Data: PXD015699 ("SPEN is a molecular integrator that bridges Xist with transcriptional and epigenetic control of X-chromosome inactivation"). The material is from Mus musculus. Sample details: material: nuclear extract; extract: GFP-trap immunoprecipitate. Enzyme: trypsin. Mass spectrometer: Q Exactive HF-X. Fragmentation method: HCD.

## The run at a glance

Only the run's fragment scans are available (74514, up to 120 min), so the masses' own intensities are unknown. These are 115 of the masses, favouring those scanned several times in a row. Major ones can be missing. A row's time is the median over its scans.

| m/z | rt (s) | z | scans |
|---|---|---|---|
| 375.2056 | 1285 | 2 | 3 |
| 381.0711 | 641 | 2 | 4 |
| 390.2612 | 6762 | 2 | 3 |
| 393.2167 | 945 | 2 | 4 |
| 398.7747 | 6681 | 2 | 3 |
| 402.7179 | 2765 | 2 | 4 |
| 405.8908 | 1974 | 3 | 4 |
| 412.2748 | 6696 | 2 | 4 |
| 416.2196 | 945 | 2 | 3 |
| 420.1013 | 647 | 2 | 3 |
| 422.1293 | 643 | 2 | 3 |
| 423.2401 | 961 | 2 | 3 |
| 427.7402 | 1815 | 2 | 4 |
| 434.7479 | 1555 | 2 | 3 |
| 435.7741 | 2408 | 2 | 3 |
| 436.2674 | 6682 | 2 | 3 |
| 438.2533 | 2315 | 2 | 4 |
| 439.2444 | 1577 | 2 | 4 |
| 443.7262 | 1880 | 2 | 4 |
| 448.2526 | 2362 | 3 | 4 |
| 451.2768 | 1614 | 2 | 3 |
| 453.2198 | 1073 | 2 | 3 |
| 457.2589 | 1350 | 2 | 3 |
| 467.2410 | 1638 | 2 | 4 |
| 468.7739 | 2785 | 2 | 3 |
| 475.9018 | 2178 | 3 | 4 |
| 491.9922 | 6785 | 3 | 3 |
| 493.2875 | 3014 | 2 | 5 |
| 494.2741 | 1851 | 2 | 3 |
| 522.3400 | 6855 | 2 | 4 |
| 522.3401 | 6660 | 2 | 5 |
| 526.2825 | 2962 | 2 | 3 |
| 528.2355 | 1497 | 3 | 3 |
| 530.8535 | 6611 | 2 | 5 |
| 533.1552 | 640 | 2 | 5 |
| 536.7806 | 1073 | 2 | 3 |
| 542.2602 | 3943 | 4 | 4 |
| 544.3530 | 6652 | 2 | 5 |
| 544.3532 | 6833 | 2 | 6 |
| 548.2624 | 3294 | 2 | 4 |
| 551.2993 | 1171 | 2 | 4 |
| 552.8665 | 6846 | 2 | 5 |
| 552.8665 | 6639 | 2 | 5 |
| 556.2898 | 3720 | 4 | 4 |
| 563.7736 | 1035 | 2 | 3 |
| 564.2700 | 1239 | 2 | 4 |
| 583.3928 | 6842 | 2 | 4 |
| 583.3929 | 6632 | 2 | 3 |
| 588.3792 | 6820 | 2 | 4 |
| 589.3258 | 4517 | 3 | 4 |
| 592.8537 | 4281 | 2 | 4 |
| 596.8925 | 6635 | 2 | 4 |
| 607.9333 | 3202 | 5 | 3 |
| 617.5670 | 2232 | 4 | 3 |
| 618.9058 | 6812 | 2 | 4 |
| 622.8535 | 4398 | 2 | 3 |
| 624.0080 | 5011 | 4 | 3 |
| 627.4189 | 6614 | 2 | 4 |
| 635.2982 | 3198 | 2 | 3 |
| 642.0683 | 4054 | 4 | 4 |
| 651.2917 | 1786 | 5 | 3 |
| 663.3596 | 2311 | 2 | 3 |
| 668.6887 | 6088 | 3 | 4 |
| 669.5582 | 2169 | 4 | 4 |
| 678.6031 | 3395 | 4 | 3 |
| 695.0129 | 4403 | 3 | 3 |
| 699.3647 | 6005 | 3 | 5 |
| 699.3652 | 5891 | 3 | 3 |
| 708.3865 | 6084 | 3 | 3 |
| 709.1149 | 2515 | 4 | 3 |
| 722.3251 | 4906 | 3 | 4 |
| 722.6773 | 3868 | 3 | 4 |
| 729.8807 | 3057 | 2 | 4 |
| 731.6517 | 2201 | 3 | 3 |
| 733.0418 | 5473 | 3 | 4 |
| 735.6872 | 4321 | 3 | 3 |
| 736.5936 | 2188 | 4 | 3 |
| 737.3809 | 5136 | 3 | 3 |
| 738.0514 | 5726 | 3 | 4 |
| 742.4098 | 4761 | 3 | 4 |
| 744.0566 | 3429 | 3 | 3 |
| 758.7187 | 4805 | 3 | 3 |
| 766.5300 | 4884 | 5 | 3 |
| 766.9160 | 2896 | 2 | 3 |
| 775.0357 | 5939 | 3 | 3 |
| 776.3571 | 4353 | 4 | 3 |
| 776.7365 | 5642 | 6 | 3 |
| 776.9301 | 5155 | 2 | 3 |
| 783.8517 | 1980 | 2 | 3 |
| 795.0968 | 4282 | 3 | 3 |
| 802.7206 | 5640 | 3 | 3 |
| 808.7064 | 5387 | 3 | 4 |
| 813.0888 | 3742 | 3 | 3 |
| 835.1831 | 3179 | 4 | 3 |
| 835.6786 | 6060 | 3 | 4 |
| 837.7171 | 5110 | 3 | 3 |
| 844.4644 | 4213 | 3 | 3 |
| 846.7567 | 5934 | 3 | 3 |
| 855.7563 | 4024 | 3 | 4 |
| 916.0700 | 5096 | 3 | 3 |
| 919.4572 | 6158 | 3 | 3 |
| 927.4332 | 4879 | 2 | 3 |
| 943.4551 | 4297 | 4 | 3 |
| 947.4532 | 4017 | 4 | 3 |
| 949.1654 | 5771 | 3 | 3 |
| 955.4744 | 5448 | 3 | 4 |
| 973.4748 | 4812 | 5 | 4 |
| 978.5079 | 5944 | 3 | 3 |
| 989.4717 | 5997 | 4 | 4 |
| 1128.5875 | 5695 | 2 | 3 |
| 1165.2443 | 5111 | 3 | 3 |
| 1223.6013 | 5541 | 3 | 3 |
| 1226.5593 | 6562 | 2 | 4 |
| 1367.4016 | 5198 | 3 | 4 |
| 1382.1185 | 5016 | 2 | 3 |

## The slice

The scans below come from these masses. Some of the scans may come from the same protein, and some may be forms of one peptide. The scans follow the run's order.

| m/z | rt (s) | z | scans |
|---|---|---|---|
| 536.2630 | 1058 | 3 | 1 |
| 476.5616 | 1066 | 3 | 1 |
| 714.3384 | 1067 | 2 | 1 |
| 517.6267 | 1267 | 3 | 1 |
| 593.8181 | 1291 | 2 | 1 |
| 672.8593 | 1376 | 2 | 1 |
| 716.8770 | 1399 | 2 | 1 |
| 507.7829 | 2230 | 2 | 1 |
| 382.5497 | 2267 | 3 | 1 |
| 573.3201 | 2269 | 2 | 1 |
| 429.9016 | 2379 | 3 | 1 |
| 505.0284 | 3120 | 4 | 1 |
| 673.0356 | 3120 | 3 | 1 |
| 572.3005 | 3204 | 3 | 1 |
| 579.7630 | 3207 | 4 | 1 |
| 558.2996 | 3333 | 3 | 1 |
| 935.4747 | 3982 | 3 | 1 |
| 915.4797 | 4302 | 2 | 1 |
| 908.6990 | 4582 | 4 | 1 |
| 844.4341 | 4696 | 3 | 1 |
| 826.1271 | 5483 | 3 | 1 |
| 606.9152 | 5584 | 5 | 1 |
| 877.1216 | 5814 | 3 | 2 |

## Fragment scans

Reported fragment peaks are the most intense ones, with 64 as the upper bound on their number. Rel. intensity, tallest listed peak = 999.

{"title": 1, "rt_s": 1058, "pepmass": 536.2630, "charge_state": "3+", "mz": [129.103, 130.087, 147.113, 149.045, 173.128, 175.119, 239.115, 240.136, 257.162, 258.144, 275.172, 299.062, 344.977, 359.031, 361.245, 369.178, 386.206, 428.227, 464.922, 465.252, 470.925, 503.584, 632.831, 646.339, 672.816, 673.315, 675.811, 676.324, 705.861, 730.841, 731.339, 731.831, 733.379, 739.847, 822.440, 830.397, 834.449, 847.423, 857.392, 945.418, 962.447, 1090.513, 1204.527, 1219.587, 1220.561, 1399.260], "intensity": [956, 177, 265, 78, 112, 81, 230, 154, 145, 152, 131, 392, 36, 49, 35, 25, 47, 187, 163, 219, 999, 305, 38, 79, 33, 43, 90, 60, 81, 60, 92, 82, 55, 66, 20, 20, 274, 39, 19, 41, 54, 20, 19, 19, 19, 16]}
Assignments:
| m/z | ion |
|---|---|
| 147.11 | y1 |
| 275.17 | y2 |
| 646.34 | y5 |
| 733.38 | y6 |
| 847.42 | y7 |
| 962.45 | y8 |
| 1219.59 | y10 |
| 675.81 | y11 2+ |
| 739.85 | y12 2+ |
| 257.16 | b2 |
| 730.84 | b12 2+ |
| 129.10 | y1-H2O |
| 130.09 | y1-NH3 |
| 258.14 | y2-NH3 |
| 386.21 | y3-H2O |
| 830.40 | y7-NH3 |
| 945.42 | y8-NH3 |
| 731.34 | y12-NH3 2+ |
| 240.14 | b2-NH3 |
| 857.39 | b7-NH3 |
Suggested sequence: KQMEKDNSELEQK, probability 99%
Protein: DNA repair protein RAD50 (Rad50, P70388)

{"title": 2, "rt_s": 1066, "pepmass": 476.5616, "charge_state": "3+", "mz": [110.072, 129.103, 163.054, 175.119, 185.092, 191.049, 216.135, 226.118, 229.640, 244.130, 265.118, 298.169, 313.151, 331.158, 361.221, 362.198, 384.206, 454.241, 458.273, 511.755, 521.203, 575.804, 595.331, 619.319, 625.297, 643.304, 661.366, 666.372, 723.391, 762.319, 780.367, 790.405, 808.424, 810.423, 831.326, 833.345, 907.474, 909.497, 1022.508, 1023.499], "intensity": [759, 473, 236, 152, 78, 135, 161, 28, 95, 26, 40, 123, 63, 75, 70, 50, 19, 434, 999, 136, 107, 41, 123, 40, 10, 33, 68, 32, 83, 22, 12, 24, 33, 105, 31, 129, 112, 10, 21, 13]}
Assignments:
| m/z | ion |
|---|---|
| 175.12 | y1 |
| 361.22 | y3 |
| 458.27 | y4 |
| 229.64 | y4 2+ |
| 595.33 | y5 |
| 298.17 | y5 2+ |
| 666.37 | y6 |
| 723.39 | y7 |
| 362.20 | y7 2+ |
| 810.42 | y8 |
| 907.47 | y9 |
| 454.24 | y9 2+ |
| 1022.51 | y10 |
| 511.76 | y10 2+ |
| 575.80 | y11 2+ |
| 384.21 | y11 3+ |
| 619.32 | y12 2+ |
| 191.05 | b2 |
| 521.20 | b5 |
| 833.35 | b9 |
| 163.05 | a2 |
| 185.09 | internal PS |
| 216.14 | internal SK |
| 244.13 | internal KD |
| 313.15 | internal PSGA |
| 110.07 | immonium H |
Suggested sequence: SCSKDPSGAHPSVR, probability 99%
Protein: KH domain-containing, RNA-binding, signal transduction-associated protein 1 (Khdrbs1, Q60749)

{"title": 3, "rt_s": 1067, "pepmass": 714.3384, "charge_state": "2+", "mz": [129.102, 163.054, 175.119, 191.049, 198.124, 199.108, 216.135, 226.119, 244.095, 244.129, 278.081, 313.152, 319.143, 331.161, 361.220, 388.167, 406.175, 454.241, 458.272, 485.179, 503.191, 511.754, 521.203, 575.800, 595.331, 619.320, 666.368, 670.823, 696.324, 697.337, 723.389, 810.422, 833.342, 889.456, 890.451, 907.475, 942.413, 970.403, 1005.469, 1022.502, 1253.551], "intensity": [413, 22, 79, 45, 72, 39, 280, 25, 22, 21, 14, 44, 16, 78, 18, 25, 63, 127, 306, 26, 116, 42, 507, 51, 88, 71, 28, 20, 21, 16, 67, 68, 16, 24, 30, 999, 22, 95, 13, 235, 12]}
Same neutral mass as scan 2, at another charge and at about the same time. Shared peaks include that scan's y7, y8, y9, y9 2+, y10, y10 2+, y11 2+ and y12 2+.
Assignments:
| m/z | ion |
|---|---|
| 175.12 | y1 |
| 361.22 | y3 |
| 458.27 | y4 |
| 595.33 | y5 |
| 666.37 | y6 |
| 723.39 | y7 |
| 810.42 | y8 |
| 907.48 | y9 |
| 454.24 | y9 2+ |
| 1022.50 | y10 |
| 511.75 | y10 2+ |
| 575.80 | y11 2+ |
| 619.32 | y12 2+ |
| 670.82 | y13 2+ |
| 191.05 | b2 |
| 278.08 | b3 |
| 406.18 | b4 |
| 521.20 | b5 |
| 833.34 | b9 |
| 970.40 | b10 |
| 1253.55 | b13 |
| 889.46 | y9-H2O |
| 890.45 | y9-NH3 |
| 1005.47 | y10-NH3 |
| 388.17 | b4-H2O |
| 503.19 | b5-H2O |
| 163.05 | a2 |
| 942.41 | a10 |
| 198.12 | internal SK-H2O |
| 216.14 | internal SK |
| 244.13 | internal KD |
| 313.15 | internal PSGA |
| 319.14 | internal CSK |
| 331.16 | internal SKD |
Suggested sequence: SCSKDPSGAHPSVR, probability 99%
Protein: KH domain-containing, RNA-binding, signal transduction-associated protein 1 (Khdrbs1, Q60749)

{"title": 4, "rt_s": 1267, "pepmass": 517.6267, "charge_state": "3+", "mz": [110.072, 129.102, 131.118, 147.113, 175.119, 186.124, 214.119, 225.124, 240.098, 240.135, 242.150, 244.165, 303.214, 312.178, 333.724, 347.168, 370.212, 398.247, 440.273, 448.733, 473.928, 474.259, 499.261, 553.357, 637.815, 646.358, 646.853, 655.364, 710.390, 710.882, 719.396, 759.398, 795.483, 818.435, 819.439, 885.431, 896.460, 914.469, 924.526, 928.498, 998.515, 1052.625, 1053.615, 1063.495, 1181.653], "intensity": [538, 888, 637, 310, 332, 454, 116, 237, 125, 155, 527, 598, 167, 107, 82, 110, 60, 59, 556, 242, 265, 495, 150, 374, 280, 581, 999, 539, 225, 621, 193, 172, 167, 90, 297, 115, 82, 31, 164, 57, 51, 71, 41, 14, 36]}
Assignments:
| m/z | ion |
|---|---|
| 147.11 | y1 |
| 303.21 | y2 |
| 440.27 | y3 |
| 553.36 | y4 |
| 333.72 | y5 2+ |
| 795.48 | y6 |
| 398.25 | y6 2+ |
| 924.53 | y7 |
| 1052.63 | y8 |
| 1181.65 | y9 |
| 655.36 | y10 2+ |
| 719.40 | y11 2+ |
| 242.15 | b2 |
| 370.21 | b3 |
| 885.43 | b7 |
| 998.52 | b8 |
| 129.10 | y1-H2O |
| 646.36 | y10-H2O 2+ |
| 646.85 | y10-NH3 2+ |
| 710.39 | y11-H2O 2+ |
| 710.88 | y11-NH3 2+ |
| 225.12 | b2-NH3 |
| 110.07 | immonium H |
Suggested sequence: LQQEKEELIHRK, probability 99%
Protein: DNA repair protein RAD50 (Rad50, P70388)

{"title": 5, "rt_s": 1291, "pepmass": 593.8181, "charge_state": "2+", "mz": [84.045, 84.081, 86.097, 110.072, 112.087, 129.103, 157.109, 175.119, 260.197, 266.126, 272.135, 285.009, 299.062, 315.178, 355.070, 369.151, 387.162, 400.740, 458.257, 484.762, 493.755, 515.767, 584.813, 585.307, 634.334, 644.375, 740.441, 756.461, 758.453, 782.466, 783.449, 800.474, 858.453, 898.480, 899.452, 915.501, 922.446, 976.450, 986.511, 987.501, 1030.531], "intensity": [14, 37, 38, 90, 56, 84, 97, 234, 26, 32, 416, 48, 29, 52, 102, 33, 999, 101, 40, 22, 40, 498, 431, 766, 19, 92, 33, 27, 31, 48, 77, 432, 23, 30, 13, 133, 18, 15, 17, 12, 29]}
Assignments:
| m/z | ion |
|---|---|
| 175.12 | y1 |
| 800.47 | y7 |
| 400.74 | y7 2+ |
| 915.50 | y8 |
| 458.26 | y8 2+ |
| 1030.53 | y9 |
| 515.77 | y9 2+ |
| 272.14 | b2 |
| 387.16 | b3 |
| 157.11 | y1-H2O |
| 782.47 | y7-H2O |
| 783.45 | y7-NH3 |
| 898.48 | y8-NH3 |
| 369.15 | b3-H2O |
| 584.81 | parent-H2O 2+ |
| 585.31 | parent-NH3 2+ |
| 315.18 | internal ASR |
| 86.10 | immonium L/I |
| 112.09 | immonium R-NH3 |
Suggested sequence: RDDPASRLTR, probability 90%
Protein: KH domain-containing, RNA-binding, signal transduction-associated protein 1 (Khdrbs1, Q60749)

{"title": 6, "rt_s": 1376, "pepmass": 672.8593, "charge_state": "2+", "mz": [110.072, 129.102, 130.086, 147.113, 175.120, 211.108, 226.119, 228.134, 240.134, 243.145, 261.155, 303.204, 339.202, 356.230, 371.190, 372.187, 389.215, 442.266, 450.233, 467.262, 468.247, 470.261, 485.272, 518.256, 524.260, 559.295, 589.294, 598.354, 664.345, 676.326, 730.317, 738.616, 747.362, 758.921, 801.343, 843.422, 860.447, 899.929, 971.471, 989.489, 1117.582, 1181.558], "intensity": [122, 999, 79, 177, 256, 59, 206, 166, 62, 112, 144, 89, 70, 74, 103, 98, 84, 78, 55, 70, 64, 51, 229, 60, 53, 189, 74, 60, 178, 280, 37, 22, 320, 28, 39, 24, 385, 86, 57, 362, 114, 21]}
Assignments:
| m/z | ion |
|---|---|
| 147.11 | y1 |
| 261.16 | y2 |
| 389.22 | y3 |
| 518.26 | y4 |
| 589.29 | y5 |
| 676.33 | y6 |
| 747.36 | y7 |
| 860.45 | y8 |
| 989.49 | y9 |
| 1117.58 | y10 |
| 559.30 | y10 2+ |
| 228.13 | b2 |
| 356.23 | b3 |
| 485.27 | b4 |
| 598.35 | b5 |
| 129.10 | y1-H2O |
| 130.09 | y1-NH3 |
| 243.15 | y2-H2O |
| 372.19 | y3-NH3 |
| 843.42 | y8-NH3 |
| 971.47 | y9-H2O |
| 211.11 | b2-NH3 |
| 339.20 | b3-NH3 |
| 467.26 | b4-H2O |
| 468.25 | b4-NH3 |
| 664.35 | parent-NH3 2+ |
| 442.27 | internal KELA |
Suggested sequence: LNKELASAEQNK, probability 99%
Protein: DNA repair protein RAD50 (Rad50, P70388)

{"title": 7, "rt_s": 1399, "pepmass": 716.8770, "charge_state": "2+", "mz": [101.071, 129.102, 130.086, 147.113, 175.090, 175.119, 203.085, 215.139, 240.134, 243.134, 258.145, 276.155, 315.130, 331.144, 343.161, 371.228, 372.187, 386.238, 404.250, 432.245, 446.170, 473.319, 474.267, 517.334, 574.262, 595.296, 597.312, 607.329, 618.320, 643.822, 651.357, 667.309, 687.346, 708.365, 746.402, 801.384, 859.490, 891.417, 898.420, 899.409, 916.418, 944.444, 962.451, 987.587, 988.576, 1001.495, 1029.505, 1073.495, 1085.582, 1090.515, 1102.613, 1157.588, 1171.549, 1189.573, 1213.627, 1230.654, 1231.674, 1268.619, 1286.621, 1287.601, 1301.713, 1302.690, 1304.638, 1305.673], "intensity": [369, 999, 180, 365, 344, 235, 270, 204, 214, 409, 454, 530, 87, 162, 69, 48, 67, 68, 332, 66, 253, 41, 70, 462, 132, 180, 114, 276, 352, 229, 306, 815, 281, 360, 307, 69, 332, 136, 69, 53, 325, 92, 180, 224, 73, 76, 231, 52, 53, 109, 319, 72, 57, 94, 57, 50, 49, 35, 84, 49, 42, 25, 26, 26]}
Assignments:
| m/z | ion |
|---|---|
| 147.11 | y1 |
| 276.16 | y2 |
| 404.25 | y3 |
| 517.33 | y4 |
| 746.40 | y6 |
| 859.49 | y7 |
| 987.59 | y8 |
| 1102.61 | y9 |
| 1230.65 | y10 |
| 1301.71 | y11 |
| 651.36 | y11 2+ |
| 203.09 | b2 |
| 331.14 | b3 |
| 446.17 | b4 |
| 574.26 | b5 |
| 687.35 | b6 |
| 801.38 | b7 |
| 916.42 | b8 |
| 1029.51 | b9 |
| 1157.59 | b10 |
| 643.82 | b11 2+ |
| 129.10 | y1-H2O |
| 130.09 | y1-NH3 |
| 258.15 | y2-H2O |
| 386.24 | y3-H2O |
| 1085.58 | y9-NH3 |
| 1213.63 | y10-NH3 |
| 607.33 | y10-NH3 2+ |
| 898.42 | b8-H2O |
| 1268.62 | b11-H2O |
| 175.09 | a2 |
| 708.37 | parent-NH3 2+ |
| 315.13 | internal AQD |
| 343.16 | internal IND |
| 371.23 | internal IKE |
| 372.19 | internal QDK |
| 101.07 | immonium Q |
Suggested sequence: MAQDKINDIKEK, probability 99%
Protein: DNA repair protein RAD50 (Rad50, P70388)
Looks chimeric with: LEVQATDREENK [z=2] - b2 243.13, y7 891.42, y8 962.45, y9 1090.52, y10 1189.57

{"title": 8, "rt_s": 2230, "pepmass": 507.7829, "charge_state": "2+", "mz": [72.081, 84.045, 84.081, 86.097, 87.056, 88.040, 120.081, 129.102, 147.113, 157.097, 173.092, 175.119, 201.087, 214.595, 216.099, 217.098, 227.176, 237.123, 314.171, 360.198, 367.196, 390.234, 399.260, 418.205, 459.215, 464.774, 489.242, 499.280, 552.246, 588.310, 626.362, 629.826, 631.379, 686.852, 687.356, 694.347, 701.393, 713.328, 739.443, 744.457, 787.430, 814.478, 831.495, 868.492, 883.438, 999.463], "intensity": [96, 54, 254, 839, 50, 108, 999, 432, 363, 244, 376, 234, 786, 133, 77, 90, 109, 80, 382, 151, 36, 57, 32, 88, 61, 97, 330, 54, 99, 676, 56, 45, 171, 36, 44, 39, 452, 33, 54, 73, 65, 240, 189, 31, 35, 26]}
Assignments:
| m/z | ion |
|---|---|
| 175.12 | y1 |
| 360.20 | y3 |
| 489.24 | y4 |
| 588.31 | y5 |
| 701.39 | y6 |
| 814.48 | y7 |
| 201.09 | b2 |
| 314.17 | b3 |
| 173.09 | a2 |
| 227.18 | internal LL |
| 72.08 | immonium V |
| 84.05 | immonium E-H2O |
| 86.10 | immonium L/I |
Suggested sequence: AELLVEQGR, probability 99%
Protein: DNA repair protein RAD50 (Rad50, P70388)
Looks chimeric with: SPSLLQSGVK [z=2] - y1 147.11, y4 390.23, y6 631.38, y7 744.46, y8 831.50

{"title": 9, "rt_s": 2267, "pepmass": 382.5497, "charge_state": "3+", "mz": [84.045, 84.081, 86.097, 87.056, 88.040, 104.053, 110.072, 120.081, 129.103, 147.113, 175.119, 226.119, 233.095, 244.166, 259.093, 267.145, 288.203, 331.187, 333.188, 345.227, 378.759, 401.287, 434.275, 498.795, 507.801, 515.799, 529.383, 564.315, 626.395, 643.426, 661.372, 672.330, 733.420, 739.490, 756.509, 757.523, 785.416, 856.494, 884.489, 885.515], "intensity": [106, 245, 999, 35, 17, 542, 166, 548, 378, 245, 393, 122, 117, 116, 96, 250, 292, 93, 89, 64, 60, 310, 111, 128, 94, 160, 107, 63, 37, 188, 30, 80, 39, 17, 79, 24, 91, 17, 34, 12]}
Assignments:
| m/z | ion |
|---|---|
| 175.12 | y1 |
| 288.20 | y2 |
| 401.29 | y3 |
| 529.38 | y4 |
| 643.43 | y5 |
| 756.51 | y6 |
| 378.76 | y6 2+ |
| 507.80 | y8 2+ |
| 626.40 | y5-NH3 |
| 739.49 | y6-NH3 |
| 434.28 | y7-H2O 2+ |
| 498.80 | y8-H2O 2+ |
| 233.10 | a2 |
| 259.09 | internal EE |
| 84.05 | immonium E-H2O |
| 84.08 | immonium K-NH3 |
| 86.10 | immonium L/I |
| 87.06 | immonium N |
| 104.05 | immonium M |
Suggested sequence: MEEINKIIR, probability 99%
Protein: DNA repair protein RAD50 (Rad50, P70388)

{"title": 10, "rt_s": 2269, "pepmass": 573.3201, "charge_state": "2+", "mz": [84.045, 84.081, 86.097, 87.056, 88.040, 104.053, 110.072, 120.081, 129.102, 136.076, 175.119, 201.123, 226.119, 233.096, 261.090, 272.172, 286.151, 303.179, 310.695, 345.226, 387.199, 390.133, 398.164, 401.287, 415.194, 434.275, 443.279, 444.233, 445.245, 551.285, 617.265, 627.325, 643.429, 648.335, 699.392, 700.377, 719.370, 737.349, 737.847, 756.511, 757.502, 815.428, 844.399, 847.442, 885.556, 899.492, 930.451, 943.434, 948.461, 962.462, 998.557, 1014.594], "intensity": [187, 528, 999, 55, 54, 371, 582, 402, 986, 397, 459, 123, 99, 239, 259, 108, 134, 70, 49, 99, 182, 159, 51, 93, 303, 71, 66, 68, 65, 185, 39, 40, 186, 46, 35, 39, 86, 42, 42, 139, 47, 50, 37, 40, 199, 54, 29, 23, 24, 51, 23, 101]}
Same neutral mass as scan 9, in a different charge state and at about the same time. Recurring here: scan 9's y1, y3, y5 and y6.
Assignments:
| m/z | ion |
|---|---|
| 175.12 | y1 |
| 401.29 | y3 |
| 643.43 | y5 |
| 756.51 | y6 |
| 885.56 | y7 |
| 443.28 | y7 2+ |
| 1014.59 | y8 |
| 261.09 | b2 |
| 390.13 | b3 |
| 617.27 | b5 |
| 434.28 | y7-H2O 2+ |
| 233.10 | a2 |
| 84.05 | immonium E-H2O |
| 84.08 | immonium K-NH3 |
| 86.10 | immonium L/I |
| 87.06 | immonium N |
| 104.05 | immonium M |
Suggested sequence: MEEINKIIR, probability 99%
Protein: DNA repair protein RAD50 (Rad50, P70388)

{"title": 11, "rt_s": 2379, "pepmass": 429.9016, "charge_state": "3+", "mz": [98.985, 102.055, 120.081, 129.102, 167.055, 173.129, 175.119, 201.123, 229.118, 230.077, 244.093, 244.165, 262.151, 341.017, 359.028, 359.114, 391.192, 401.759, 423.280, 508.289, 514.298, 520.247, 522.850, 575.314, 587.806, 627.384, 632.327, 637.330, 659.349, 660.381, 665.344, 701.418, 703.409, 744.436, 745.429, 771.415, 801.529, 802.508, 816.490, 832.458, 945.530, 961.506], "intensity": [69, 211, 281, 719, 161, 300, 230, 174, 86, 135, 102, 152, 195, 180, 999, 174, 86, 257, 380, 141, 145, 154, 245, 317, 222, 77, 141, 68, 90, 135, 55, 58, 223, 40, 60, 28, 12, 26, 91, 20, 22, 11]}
Assignments:
| m/z | ion |
|---|---|
| 175.12 | y1 |
| 262.15 | y2 |
| 391.19 | y3 |
| 575.31 | y5 |
| 703.41 | y6 |
| 816.49 | y7 |
| 945.53 | y8 |
| 587.81 | y10 2+ |
| 229.12 | b2 |
| 201.12 | a2 |
| 102.06 | immonium E |
Suggested sequence: LDNEIKALESR, probability 99%
Protein: DNA repair protein RAD50 (Rad50, P70388)

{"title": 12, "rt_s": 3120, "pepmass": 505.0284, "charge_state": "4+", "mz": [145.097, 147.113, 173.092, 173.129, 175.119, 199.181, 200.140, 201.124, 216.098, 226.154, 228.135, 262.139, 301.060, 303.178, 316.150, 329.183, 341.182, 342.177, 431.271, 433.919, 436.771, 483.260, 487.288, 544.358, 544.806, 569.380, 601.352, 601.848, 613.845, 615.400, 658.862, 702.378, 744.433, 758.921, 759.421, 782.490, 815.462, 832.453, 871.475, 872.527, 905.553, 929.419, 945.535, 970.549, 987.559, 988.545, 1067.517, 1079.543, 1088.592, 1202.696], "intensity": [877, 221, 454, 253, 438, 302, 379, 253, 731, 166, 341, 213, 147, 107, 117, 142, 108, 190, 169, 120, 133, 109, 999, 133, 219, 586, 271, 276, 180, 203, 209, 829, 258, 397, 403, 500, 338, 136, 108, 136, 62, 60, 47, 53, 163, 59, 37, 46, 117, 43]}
Assignments:
| m/z | ion |
|---|---|
| 175.12 | y1 |
| 303.18 | y2 |
| 431.27 | y3 |
| 544.36 | y4 |
| 615.40 | y5 |
| 744.43 | y6 |
| 872.53 | y7 |
| 436.77 | y7 2+ |
| 987.56 | y8 |
| 1088.59 | y9 |
| 544.81 | y9 2+ |
| 601.35 | y10 2+ |
| 658.86 | y11 2+ |
| 702.38 | y12 2+ |
| 758.92 | y13 2+ |
| 815.46 | y14 2+ |
| 173.09 | b2 |
| 483.26 | b5-H2O |
| 145.10 | a2 |
| 173.13 | internal LS-CO |
| 201.12 | internal LS |
| 216.10 | internal SQ |
| 316.15 | internal LSD |
| 329.18 | internal SQL |
| 601.85 | y10 2+ isotope |
| 759.42 | y13 2+ isotope |
Suggested sequence: TASQLLSDLTDKEALKQR, probability 99%
Protein: DNA repair protein RAD50 (Rad50, P70388)

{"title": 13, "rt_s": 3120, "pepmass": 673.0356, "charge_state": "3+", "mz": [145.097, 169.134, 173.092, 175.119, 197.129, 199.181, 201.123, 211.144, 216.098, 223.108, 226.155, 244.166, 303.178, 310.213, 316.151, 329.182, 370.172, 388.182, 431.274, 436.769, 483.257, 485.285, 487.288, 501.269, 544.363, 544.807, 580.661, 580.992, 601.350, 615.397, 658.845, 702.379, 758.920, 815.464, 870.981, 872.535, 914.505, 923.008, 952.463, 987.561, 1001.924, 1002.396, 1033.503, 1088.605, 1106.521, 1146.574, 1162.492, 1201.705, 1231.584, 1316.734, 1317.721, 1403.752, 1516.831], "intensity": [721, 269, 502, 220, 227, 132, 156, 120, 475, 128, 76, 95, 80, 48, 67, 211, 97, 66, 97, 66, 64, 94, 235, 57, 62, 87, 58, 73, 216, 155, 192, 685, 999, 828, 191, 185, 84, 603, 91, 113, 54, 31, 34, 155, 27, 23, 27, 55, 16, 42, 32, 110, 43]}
Same neutral mass as scan 12, in a different charge state and at about the same time. Recurring here: scan 12's y7 2+, y8, y9, y9 2+, y10 2+, y12 2+, y13 2+ and y14 2+.
Assignments:
| m/z | ion |
|---|---|
| 175.12 | y1 |
| 303.18 | y2 |
| 431.27 | y3 |
| 544.36 | y4 |
| 615.40 | y5 |
| 872.54 | y7 |
| 436.77 | y7 2+ |
| 987.56 | y8 |
| 1088.61 | y9 |
| 544.81 | y9 2+ |
| 1201.71 | y10 |
| 601.35 | y10 2+ |
| 1403.75 | y12 |
| 702.38 | y12 2+ |
| 1516.83 | y13 |
| 758.92 | y13 2+ |
| 815.46 | y14 2+ |
| 923.01 | y16 2+ |
| 173.09 | b2 |
| 388.18 | b4 |
| 501.27 | b5 |
| 870.98 | y15-NH3 2+ |
| 914.51 | y16-NH3 2+ |
| 370.17 | b4-H2O |
| 483.26 | b5-H2O |
| 145.10 | a2 |
| 201.12 | internal LS |
| 216.10 | internal SQ |
| 316.15 | internal LSD |
| 329.18 | internal SQL |
Suggested sequence: TASQLLSDLTDKEALKQR, probability 99%
Protein: DNA repair protein RAD50 (Rad50, P70388)

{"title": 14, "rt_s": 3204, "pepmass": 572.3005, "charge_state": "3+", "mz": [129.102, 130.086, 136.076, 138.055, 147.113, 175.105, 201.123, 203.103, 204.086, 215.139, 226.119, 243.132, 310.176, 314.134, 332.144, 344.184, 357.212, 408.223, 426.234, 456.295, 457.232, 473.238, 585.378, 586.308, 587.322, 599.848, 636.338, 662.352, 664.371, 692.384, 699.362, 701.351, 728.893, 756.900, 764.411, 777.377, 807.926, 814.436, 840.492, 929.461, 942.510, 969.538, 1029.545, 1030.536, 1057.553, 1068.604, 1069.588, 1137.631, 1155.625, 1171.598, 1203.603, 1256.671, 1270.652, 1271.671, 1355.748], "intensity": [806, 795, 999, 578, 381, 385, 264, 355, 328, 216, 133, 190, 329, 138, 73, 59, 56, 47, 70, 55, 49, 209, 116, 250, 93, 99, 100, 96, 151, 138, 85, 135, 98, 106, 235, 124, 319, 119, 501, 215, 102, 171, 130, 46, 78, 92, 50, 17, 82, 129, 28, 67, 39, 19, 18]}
Assignments:
| m/z | ion |
|---|---|
| 147.11 | y1 |
| 310.18 | y2 |
| 473.24 | y3 |
| 701.35 | y5 |
| 814.44 | y6 |
| 929.46 | y7 |
| 1057.55 | y8 |
| 1171.60 | y9 |
| 586.31 | y9 2+ |
| 692.38 | y11 2+ |
| 756.90 | y12 2+ |
| 203.10 | b2 |
| 332.14 | b3 |
| 129.10 | y1-H2O |
| 130.09 | y1-NH3 |
| 314.13 | b3-H2O |
| 175.11 | a2 |
| 215.14 | internal EL-CO |
| 243.13 | internal EL |
| 344.18 | internal TEL |
| 357.21 | internal KDL |
| 457.23 | internal DLDI |
| 136.08 | immonium Y |
Suggested sequence: TTELVNKDLDIYYK, probability 99%
Protein: DNA repair protein RAD50 (Rad50, P70388)

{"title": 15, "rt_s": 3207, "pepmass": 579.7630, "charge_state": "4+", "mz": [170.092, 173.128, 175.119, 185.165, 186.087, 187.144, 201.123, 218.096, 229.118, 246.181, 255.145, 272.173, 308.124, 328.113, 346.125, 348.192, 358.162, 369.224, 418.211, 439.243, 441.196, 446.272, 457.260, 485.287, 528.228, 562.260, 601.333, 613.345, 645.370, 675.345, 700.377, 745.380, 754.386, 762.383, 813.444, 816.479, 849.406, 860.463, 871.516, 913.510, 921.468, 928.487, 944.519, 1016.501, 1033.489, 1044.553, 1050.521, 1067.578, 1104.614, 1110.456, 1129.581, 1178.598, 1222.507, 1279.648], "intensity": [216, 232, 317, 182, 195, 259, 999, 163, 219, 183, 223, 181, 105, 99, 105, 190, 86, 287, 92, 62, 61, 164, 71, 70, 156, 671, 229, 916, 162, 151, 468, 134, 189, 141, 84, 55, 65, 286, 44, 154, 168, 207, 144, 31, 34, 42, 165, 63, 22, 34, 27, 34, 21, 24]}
Assignments:
| m/z | ion |
|---|---|
| 255.15 | y2 |
| 418.21 | y3 |
| 562.26 | y5 |
| 675.35 | y6 |
| 762.38 | y7 |
| 849.41 | y8 |
Suggested sequence: NM(+15.99)DQCSEIVKCSISSLGSYVH, probability 90%
Protein: DNA repair protein RAD50 (Rad50, P70388)

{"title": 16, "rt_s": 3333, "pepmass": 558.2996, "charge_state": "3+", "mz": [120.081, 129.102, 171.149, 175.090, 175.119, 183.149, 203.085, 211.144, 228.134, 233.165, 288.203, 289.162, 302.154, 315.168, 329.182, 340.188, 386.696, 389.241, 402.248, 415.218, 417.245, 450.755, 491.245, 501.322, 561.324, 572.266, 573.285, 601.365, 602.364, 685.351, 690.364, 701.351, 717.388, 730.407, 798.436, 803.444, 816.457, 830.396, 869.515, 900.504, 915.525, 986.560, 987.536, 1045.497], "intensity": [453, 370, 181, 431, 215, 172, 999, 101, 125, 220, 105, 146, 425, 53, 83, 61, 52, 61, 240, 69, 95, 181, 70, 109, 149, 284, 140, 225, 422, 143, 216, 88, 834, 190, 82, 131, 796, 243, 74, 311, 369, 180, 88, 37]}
Assignments:
| m/z | ion |
|---|---|
| 389.24 | y3 |
| 561.32 | y5 |
| 690.36 | y6 |
| 803.44 | y7 |
| 900.50 | y8 |
| 450.76 | y8 2+ |
| 987.54 | y9 |
| 315.17 | b3 |
| 572.27 | b5 |
| 685.35 | b6 |
| 386.70 | b7 2+ |
| 129.10 | y1-H2O |
Suggested sequence: DAKEQISPLETALEK picked at isotope +1, probability 99%
Protein: DNA repair protein RAD50 (Rad50, P70388)

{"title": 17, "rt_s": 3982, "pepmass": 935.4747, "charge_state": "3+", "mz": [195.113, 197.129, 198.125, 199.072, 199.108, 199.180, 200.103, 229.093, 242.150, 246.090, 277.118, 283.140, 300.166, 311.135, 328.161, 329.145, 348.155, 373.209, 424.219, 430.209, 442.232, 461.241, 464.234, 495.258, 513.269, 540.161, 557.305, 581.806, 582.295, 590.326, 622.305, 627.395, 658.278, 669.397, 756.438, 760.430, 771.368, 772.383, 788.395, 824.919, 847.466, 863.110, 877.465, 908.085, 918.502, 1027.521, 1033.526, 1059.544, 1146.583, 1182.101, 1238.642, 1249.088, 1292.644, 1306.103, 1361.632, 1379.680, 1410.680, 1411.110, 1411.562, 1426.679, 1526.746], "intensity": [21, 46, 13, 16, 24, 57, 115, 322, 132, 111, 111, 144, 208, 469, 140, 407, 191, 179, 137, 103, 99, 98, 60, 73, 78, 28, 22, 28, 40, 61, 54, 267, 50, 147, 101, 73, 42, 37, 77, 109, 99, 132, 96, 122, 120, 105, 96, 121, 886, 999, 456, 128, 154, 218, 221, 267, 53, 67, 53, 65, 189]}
Assignments:
| m/z | ion |
|---|---|
| 627.40 | y5 |
| 756.44 | y6 |
| 557.31 | y9 2+ |
| 824.92 | y13 2+ |
| 1059.54 | y17 2+ |
| 1146.58 | y19 2+ |
| 1182.10 | y20 2+ |
| 1238.64 | y21 2+ |
| 329.15 | b3 |
| 442.23 | b4 |
| 513.27 | b5 |
| 311.14 | b3-H2O |
| 424.22 | b4-H2O |
| 495.26 | b5-H2O |
| 582.30 | b6-H2O |
| 200.10 | internal AQ |
| 242.15 | internal QL |
Suggested sequence: EAQLASSQEIVRSYEDELEPLKNR, probability 90%
Protein: DNA repair protein RAD50 (Rad50, P70388)

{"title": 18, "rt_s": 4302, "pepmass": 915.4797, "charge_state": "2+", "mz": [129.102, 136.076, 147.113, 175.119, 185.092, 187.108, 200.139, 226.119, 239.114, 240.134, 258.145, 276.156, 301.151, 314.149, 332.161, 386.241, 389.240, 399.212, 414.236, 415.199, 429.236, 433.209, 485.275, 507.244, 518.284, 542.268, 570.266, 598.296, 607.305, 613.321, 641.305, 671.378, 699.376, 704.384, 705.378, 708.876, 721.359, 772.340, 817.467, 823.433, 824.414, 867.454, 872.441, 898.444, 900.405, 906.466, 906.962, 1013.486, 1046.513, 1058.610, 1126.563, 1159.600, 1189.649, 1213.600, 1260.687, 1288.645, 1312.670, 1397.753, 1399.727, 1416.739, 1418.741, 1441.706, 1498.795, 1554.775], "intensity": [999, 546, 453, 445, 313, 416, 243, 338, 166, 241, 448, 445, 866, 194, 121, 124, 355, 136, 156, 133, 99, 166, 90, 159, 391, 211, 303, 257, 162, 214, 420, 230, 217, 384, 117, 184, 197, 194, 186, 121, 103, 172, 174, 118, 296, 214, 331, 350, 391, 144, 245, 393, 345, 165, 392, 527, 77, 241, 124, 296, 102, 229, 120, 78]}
Assignments:
| m/z | ion |
|---|---|
| 147.11 | y1 |
| 276.16 | y2 |
| 389.24 | y3 |
| 518.28 | y4 |
| 704.38 | y6 |
| 817.47 | y7 |
| 1058.61 | y9 |
| 1189.65 | y10 |
| 1260.69 | y11 |
| 1397.75 | y12 |
| 699.38 | y12 2+ |
| 1498.80 | y13 |
| 823.43 | y14 2+ |
| 185.09 | b2 |
| 332.16 | b3 |
| 433.21 | b4 |
| 570.27 | b5 |
| 641.31 | b6 |
| 772.34 | b7 |
| 900.41 | b8 |
| 1013.49 | b9 |
| 507.24 | b9 2+ |
| 1126.56 | b10 |
| 1213.60 | b11 |
| 607.31 | b11 2+ |
| 1312.67 | b12 |
| 1441.71 | b13 |
| 721.36 | b13 2+ |
| 129.10 | y1-H2O |
| 258.15 | y2-H2O |
| 314.15 | b3-H2O |
| 415.20 | b4-H2O |
| 598.30 | b11-H2O 2+ |
| 906.47 | parent-H2O 2+ |
| 906.96 | parent-NH3 2+ |
| 187.11 | internal SV |
| 239.11 | internal TH |
| 429.24 | internal LSVE |
Suggested sequence: PSFTHAMQLLSVEIEK, probability 99%
Protein: KH domain-containing, RNA-binding, signal transduction-associated protein 1 (Khdrbs1, Q60749)

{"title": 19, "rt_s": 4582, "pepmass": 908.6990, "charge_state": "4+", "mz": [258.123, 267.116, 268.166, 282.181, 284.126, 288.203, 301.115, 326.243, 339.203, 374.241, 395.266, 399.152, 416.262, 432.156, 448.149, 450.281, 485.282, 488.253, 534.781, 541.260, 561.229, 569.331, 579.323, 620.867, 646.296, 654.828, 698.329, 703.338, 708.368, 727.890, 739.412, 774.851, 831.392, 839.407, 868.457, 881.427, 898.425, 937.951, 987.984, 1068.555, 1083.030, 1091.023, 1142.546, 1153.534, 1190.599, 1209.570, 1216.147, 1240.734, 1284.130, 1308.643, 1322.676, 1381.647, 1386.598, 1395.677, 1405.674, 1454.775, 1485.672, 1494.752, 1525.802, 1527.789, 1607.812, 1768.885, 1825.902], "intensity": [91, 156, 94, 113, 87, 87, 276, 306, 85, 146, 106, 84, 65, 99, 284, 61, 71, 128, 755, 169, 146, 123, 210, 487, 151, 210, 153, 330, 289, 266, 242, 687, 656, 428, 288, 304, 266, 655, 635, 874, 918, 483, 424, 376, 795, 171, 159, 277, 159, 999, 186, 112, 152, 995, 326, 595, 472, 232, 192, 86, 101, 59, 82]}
Assignments:
| m/z | ion |
|---|---|
| 288.20 | y2 |
| 416.26 | y3 |
| 579.32 | y4 |
| 708.37 | y5 |
| 839.41 | y6 |
| 1153.53 | y9 |
| 1381.65 | y11 |
| 1825.90 | b17 |
Suggested sequence: GLSLVGWYHSHPHSPAVPSLQDIDAQMEYQLR, probability 90%
Protein: MPN domain-containing protein (Mpnd, Q3TV65)

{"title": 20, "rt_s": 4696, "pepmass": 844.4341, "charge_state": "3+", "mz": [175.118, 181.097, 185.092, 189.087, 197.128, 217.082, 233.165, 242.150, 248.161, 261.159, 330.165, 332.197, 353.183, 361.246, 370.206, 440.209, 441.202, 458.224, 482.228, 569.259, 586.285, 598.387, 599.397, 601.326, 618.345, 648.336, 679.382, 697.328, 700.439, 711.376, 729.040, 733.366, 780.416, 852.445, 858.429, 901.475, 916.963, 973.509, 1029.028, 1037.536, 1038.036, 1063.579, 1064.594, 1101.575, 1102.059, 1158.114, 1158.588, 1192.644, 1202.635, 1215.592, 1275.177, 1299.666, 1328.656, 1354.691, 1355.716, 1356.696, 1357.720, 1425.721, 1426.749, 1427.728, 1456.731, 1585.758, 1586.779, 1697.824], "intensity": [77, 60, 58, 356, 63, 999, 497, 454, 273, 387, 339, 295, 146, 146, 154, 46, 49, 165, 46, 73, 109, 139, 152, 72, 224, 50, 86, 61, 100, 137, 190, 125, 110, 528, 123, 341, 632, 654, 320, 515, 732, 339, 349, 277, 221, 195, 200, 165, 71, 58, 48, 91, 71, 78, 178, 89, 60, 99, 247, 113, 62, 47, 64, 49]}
Assignments:
| m/z | ion |
|---|---|
| 248.16 | y2 |
| 361.25 | y3 |
| 618.35 | y5 |
| 733.37 | y6 |
| 601.33 | y10 2+ |
| 679.38 | y11 2+ |
| 780.42 | y13 2+ |
| 852.45 | y15 2+ |
| 916.96 | y16 2+ |
| 973.51 | y17 2+ |
| 1037.54 | y18 2+ |
| 1101.58 | y19 2+ |
| 1158.11 | y20 2+ |
| 217.08 | b2 |
| 330.17 | b3 |
| 458.22 | b4 |
| 586.29 | b5 |
| 1029.03 | y18-NH3 2+ |
| 440.21 | b4-H2O |
| 441.20 | b4-NH3 |
| 569.26 | b5-NH3 |
| 189.09 | a2 |
| 242.15 | internal LQ |
| 370.21 | internal LQQ |
| 1038.04 | y18 2+ isotope |
Suggested sequence: SELQQLEGSSDRILELDQELTK, probability 99%
Protein: DNA repair protein RAD50 (Rad50, P70388)

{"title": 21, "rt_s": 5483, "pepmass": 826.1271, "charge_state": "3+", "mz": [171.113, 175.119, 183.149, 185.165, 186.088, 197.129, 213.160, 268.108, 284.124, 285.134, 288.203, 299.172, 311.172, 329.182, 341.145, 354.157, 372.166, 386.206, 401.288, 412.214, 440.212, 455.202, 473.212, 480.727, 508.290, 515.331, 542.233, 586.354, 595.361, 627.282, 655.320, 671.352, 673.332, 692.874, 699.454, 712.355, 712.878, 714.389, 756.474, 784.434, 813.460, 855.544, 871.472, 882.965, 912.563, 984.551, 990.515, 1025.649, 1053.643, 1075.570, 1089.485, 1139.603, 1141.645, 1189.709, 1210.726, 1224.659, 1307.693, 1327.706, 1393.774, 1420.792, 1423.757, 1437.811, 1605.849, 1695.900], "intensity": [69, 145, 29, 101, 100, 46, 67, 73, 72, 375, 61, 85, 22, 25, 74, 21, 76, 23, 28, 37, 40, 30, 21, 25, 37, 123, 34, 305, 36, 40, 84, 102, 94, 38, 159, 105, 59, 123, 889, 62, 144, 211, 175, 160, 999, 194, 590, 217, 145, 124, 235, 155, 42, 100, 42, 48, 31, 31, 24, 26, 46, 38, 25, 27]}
Assignments:
| m/z | ion |
|---|---|
| 175.12 | y1 |
| 508.29 | y4 |
| 671.35 | y5 |
| 784.43 | y6 |
| 871.47 | y7 |
| 984.55 | y8 |
| 1423.76 | y13 |
| 213.16 | b2 |
| 1393.77 | b13 |
| 185.17 | a2 |
Suggested sequence: VLLKDELLEPGEGVLSIYYLGR, probability 90%
Protein: MPN domain-containing protein (Mpnd, Q3TV65)

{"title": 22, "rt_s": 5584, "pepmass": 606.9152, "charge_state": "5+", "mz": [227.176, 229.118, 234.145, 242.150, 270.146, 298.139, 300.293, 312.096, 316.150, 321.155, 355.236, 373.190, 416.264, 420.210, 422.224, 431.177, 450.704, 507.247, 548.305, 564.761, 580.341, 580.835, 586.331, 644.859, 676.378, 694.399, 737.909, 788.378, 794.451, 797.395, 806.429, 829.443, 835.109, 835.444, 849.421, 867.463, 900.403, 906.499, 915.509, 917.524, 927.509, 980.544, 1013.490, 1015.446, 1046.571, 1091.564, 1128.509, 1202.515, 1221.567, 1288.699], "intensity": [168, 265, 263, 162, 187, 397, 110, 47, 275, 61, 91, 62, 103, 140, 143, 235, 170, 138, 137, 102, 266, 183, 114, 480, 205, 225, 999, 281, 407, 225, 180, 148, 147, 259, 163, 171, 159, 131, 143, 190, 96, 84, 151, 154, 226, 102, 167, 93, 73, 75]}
Assignments:
| m/z | ion |
|---|---|
| 234.15 | y2 |
| 420.21 | y4 |
| 548.31 | y5 |
| 580.34 | y10 2+ |
| 1288.70 | y11 |
| 644.86 | y11 2+ |
| 694.40 | y12 2+ |
| 737.91 | y13 2+ |
| 794.45 | y14 2+ |
| 980.54 | y17 2+ |
| 835.11 | y22 3+ |
| 867.46 | y23 3+ |
| 316.15 | b3 |
| 431.18 | b4 |
| 1202.52 | b11 |
| 906.50 | y16-NH3 2+ |
| 298.14 | b3-H2O |
| 227.18 | internal LL |
| 229.12 | internal LD |
| 242.15 | internal QL |
| 355.24 | internal QLL |
| 373.19 | internal MQL |
| 835.44 | y22 3+ isotope |
Suggested sequence: DSLDPSFTHAMQLLSVEIEKIQKGESK, probability 99%
Protein: KH domain-containing, RNA-binding, signal transduction-associated protein 1 (Khdrbs1, Q60749)

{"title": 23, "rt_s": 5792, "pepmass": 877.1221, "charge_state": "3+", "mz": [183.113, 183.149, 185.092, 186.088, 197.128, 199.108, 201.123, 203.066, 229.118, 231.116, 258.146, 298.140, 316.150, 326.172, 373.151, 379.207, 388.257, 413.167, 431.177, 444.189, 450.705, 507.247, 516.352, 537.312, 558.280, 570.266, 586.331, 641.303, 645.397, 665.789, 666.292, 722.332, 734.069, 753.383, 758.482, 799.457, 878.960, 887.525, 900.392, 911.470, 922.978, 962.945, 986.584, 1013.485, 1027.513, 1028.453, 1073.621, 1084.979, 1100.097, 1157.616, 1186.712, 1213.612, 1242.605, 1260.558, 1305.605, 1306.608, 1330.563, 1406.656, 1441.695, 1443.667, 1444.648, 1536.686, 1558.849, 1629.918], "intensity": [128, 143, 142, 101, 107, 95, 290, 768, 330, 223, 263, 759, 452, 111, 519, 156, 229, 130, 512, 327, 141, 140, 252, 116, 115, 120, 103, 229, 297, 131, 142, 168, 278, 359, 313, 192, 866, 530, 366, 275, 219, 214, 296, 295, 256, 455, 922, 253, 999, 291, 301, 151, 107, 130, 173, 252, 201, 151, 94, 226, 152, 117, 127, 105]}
Compared with scan 22, this peptide measures about 401.20 Da lighter. Shared peaks include that scan's b3 and b4. Moved by the same mass, divided by the ion's charge: that scan's y13 2+ to 537.31 (y9 2+ here).
Assignments:
| m/z | ion |
|---|---|
| 388.26 | y3 |
| 516.35 | y4 |
| 645.40 | y5 |
| 758.48 | y6 |
| 887.53 | y7 |
| 986.58 | y8 |
| 1073.62 | y9 |
| 537.31 | y9 2+ |
| 1186.71 | y10 |
| 1629.92 | y14 |
| 1100.10 | y19 2+ |
| 1157.62 | y20 2+ |
| 203.07 | b2 |
| 316.15 | b3 |
| 431.18 | b4 |
| 1330.56 | b12 |
| 665.79 | b12 2+ |
| 1443.67 | b13 |
| 722.33 | b13 2+ |
| 258.15 | y2-NH3 |
| 298.14 | b3-H2O |
| 413.17 | b4-H2O |
| 183.11 | internal SL-H2O |
| 185.09 | internal PS |
| 201.12 | internal SL |
| 229.12 | internal LD |
| 326.17 | internal LDP |
| 570.27 | internal PSFTH |
| 641.30 | internal PSFTHA |
| 666.29 | b12 2+ isotope |
Suggested sequence: DSLDPSFTHAMQLLSVEIEKIQK, probability 99%
Protein: KH domain-containing, RNA-binding, signal transduction-associated protein 1 (Khdrbs1, Q60749)

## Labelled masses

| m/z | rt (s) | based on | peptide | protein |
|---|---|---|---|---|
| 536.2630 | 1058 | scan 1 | KQMEKDNSELEQK | Rad50 |
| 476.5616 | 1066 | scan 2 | SCSKDPSGAHPSVR | Khdrbs1 |
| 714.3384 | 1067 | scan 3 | SCSKDPSGAHPSVR | Khdrbs1 |
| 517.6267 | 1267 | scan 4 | LQQEKEELIHRK | Rad50 |
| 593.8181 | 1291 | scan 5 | RDDPASRLTR | Khdrbs1 |
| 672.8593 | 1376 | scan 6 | LNKELASAEQNK | Rad50 |
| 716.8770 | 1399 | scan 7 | MAQDKINDIKEK | Rad50 |
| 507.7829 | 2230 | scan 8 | AELLVEQGR | Rad50 |
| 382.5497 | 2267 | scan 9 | MEEINKIIR | Rad50 |
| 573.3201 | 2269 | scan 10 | MEEINKIIR | Rad50 |
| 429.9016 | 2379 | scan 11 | LDNEIKALESR | Rad50 |
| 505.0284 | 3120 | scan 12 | TASQLLSDLTDKEALKQR | Rad50 |
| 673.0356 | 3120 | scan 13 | TASQLLSDLTDKEALKQR | Rad50 |
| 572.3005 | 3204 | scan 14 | TTELVNKDLDIYYK | Rad50 |
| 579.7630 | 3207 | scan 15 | NM(+15.99)DQCSEIVKCSISSLGSYVH | Rad50 |
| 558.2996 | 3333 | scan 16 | DAKEQISPLETALEK picked at isotope +1 | Rad50 |
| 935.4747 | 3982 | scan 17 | EAQLASSQEIVRSYEDELEPLKNR | Rad50 |
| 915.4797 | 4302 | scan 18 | PSFTHAMQLLSVEIEK | Khdrbs1 |
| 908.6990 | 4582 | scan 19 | GLSLVGWYHSHPHSPAVPSLQDIDAQMEYQLR | Mpnd |
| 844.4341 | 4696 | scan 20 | SELQQLEGSSDRILELDQELTK | Rad50 |
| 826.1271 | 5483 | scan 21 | VLLKDELLEPGEGVLSIYYLGR | Mpnd |
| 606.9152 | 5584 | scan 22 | DSLDPSFTHAMQLLSVEIEKIQKGESK | Khdrbs1 |
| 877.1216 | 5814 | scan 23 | DSLDPSFTHAMQLLSVEIEKIQK | Khdrbs1 |

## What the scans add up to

- Scans 1, 4, 6, 7, 8, 9, 10, 11, 12, 13, 14, 15, 16, 17 and 20: 13 peptides of DNA repair protein RAD50 (Rad50, P70388). These scans cover residues 231-254, 268-278, 280-292, 344-352, 410-427, 462-483, 597-608, 907-933, 939-950, 1113-1126, 1140-1148 and 1292-1312 of its 1312 residues.
- Scans 2, 3, 5, 18, 22 and 23: 5 peptides of KH domain-containing, RNA-binding, signal transduction-associated protein 1 (Khdrbs1, Q60749). These scans cover residues 4-13, 18-31 and 112-138 of its 443 residues.
- Scans 19 and 21: 2 peptides of MPN domain-containing protein (Mpnd, Q3TV65). These scans cover residues 69-90 and 327-358 of its 487 residues.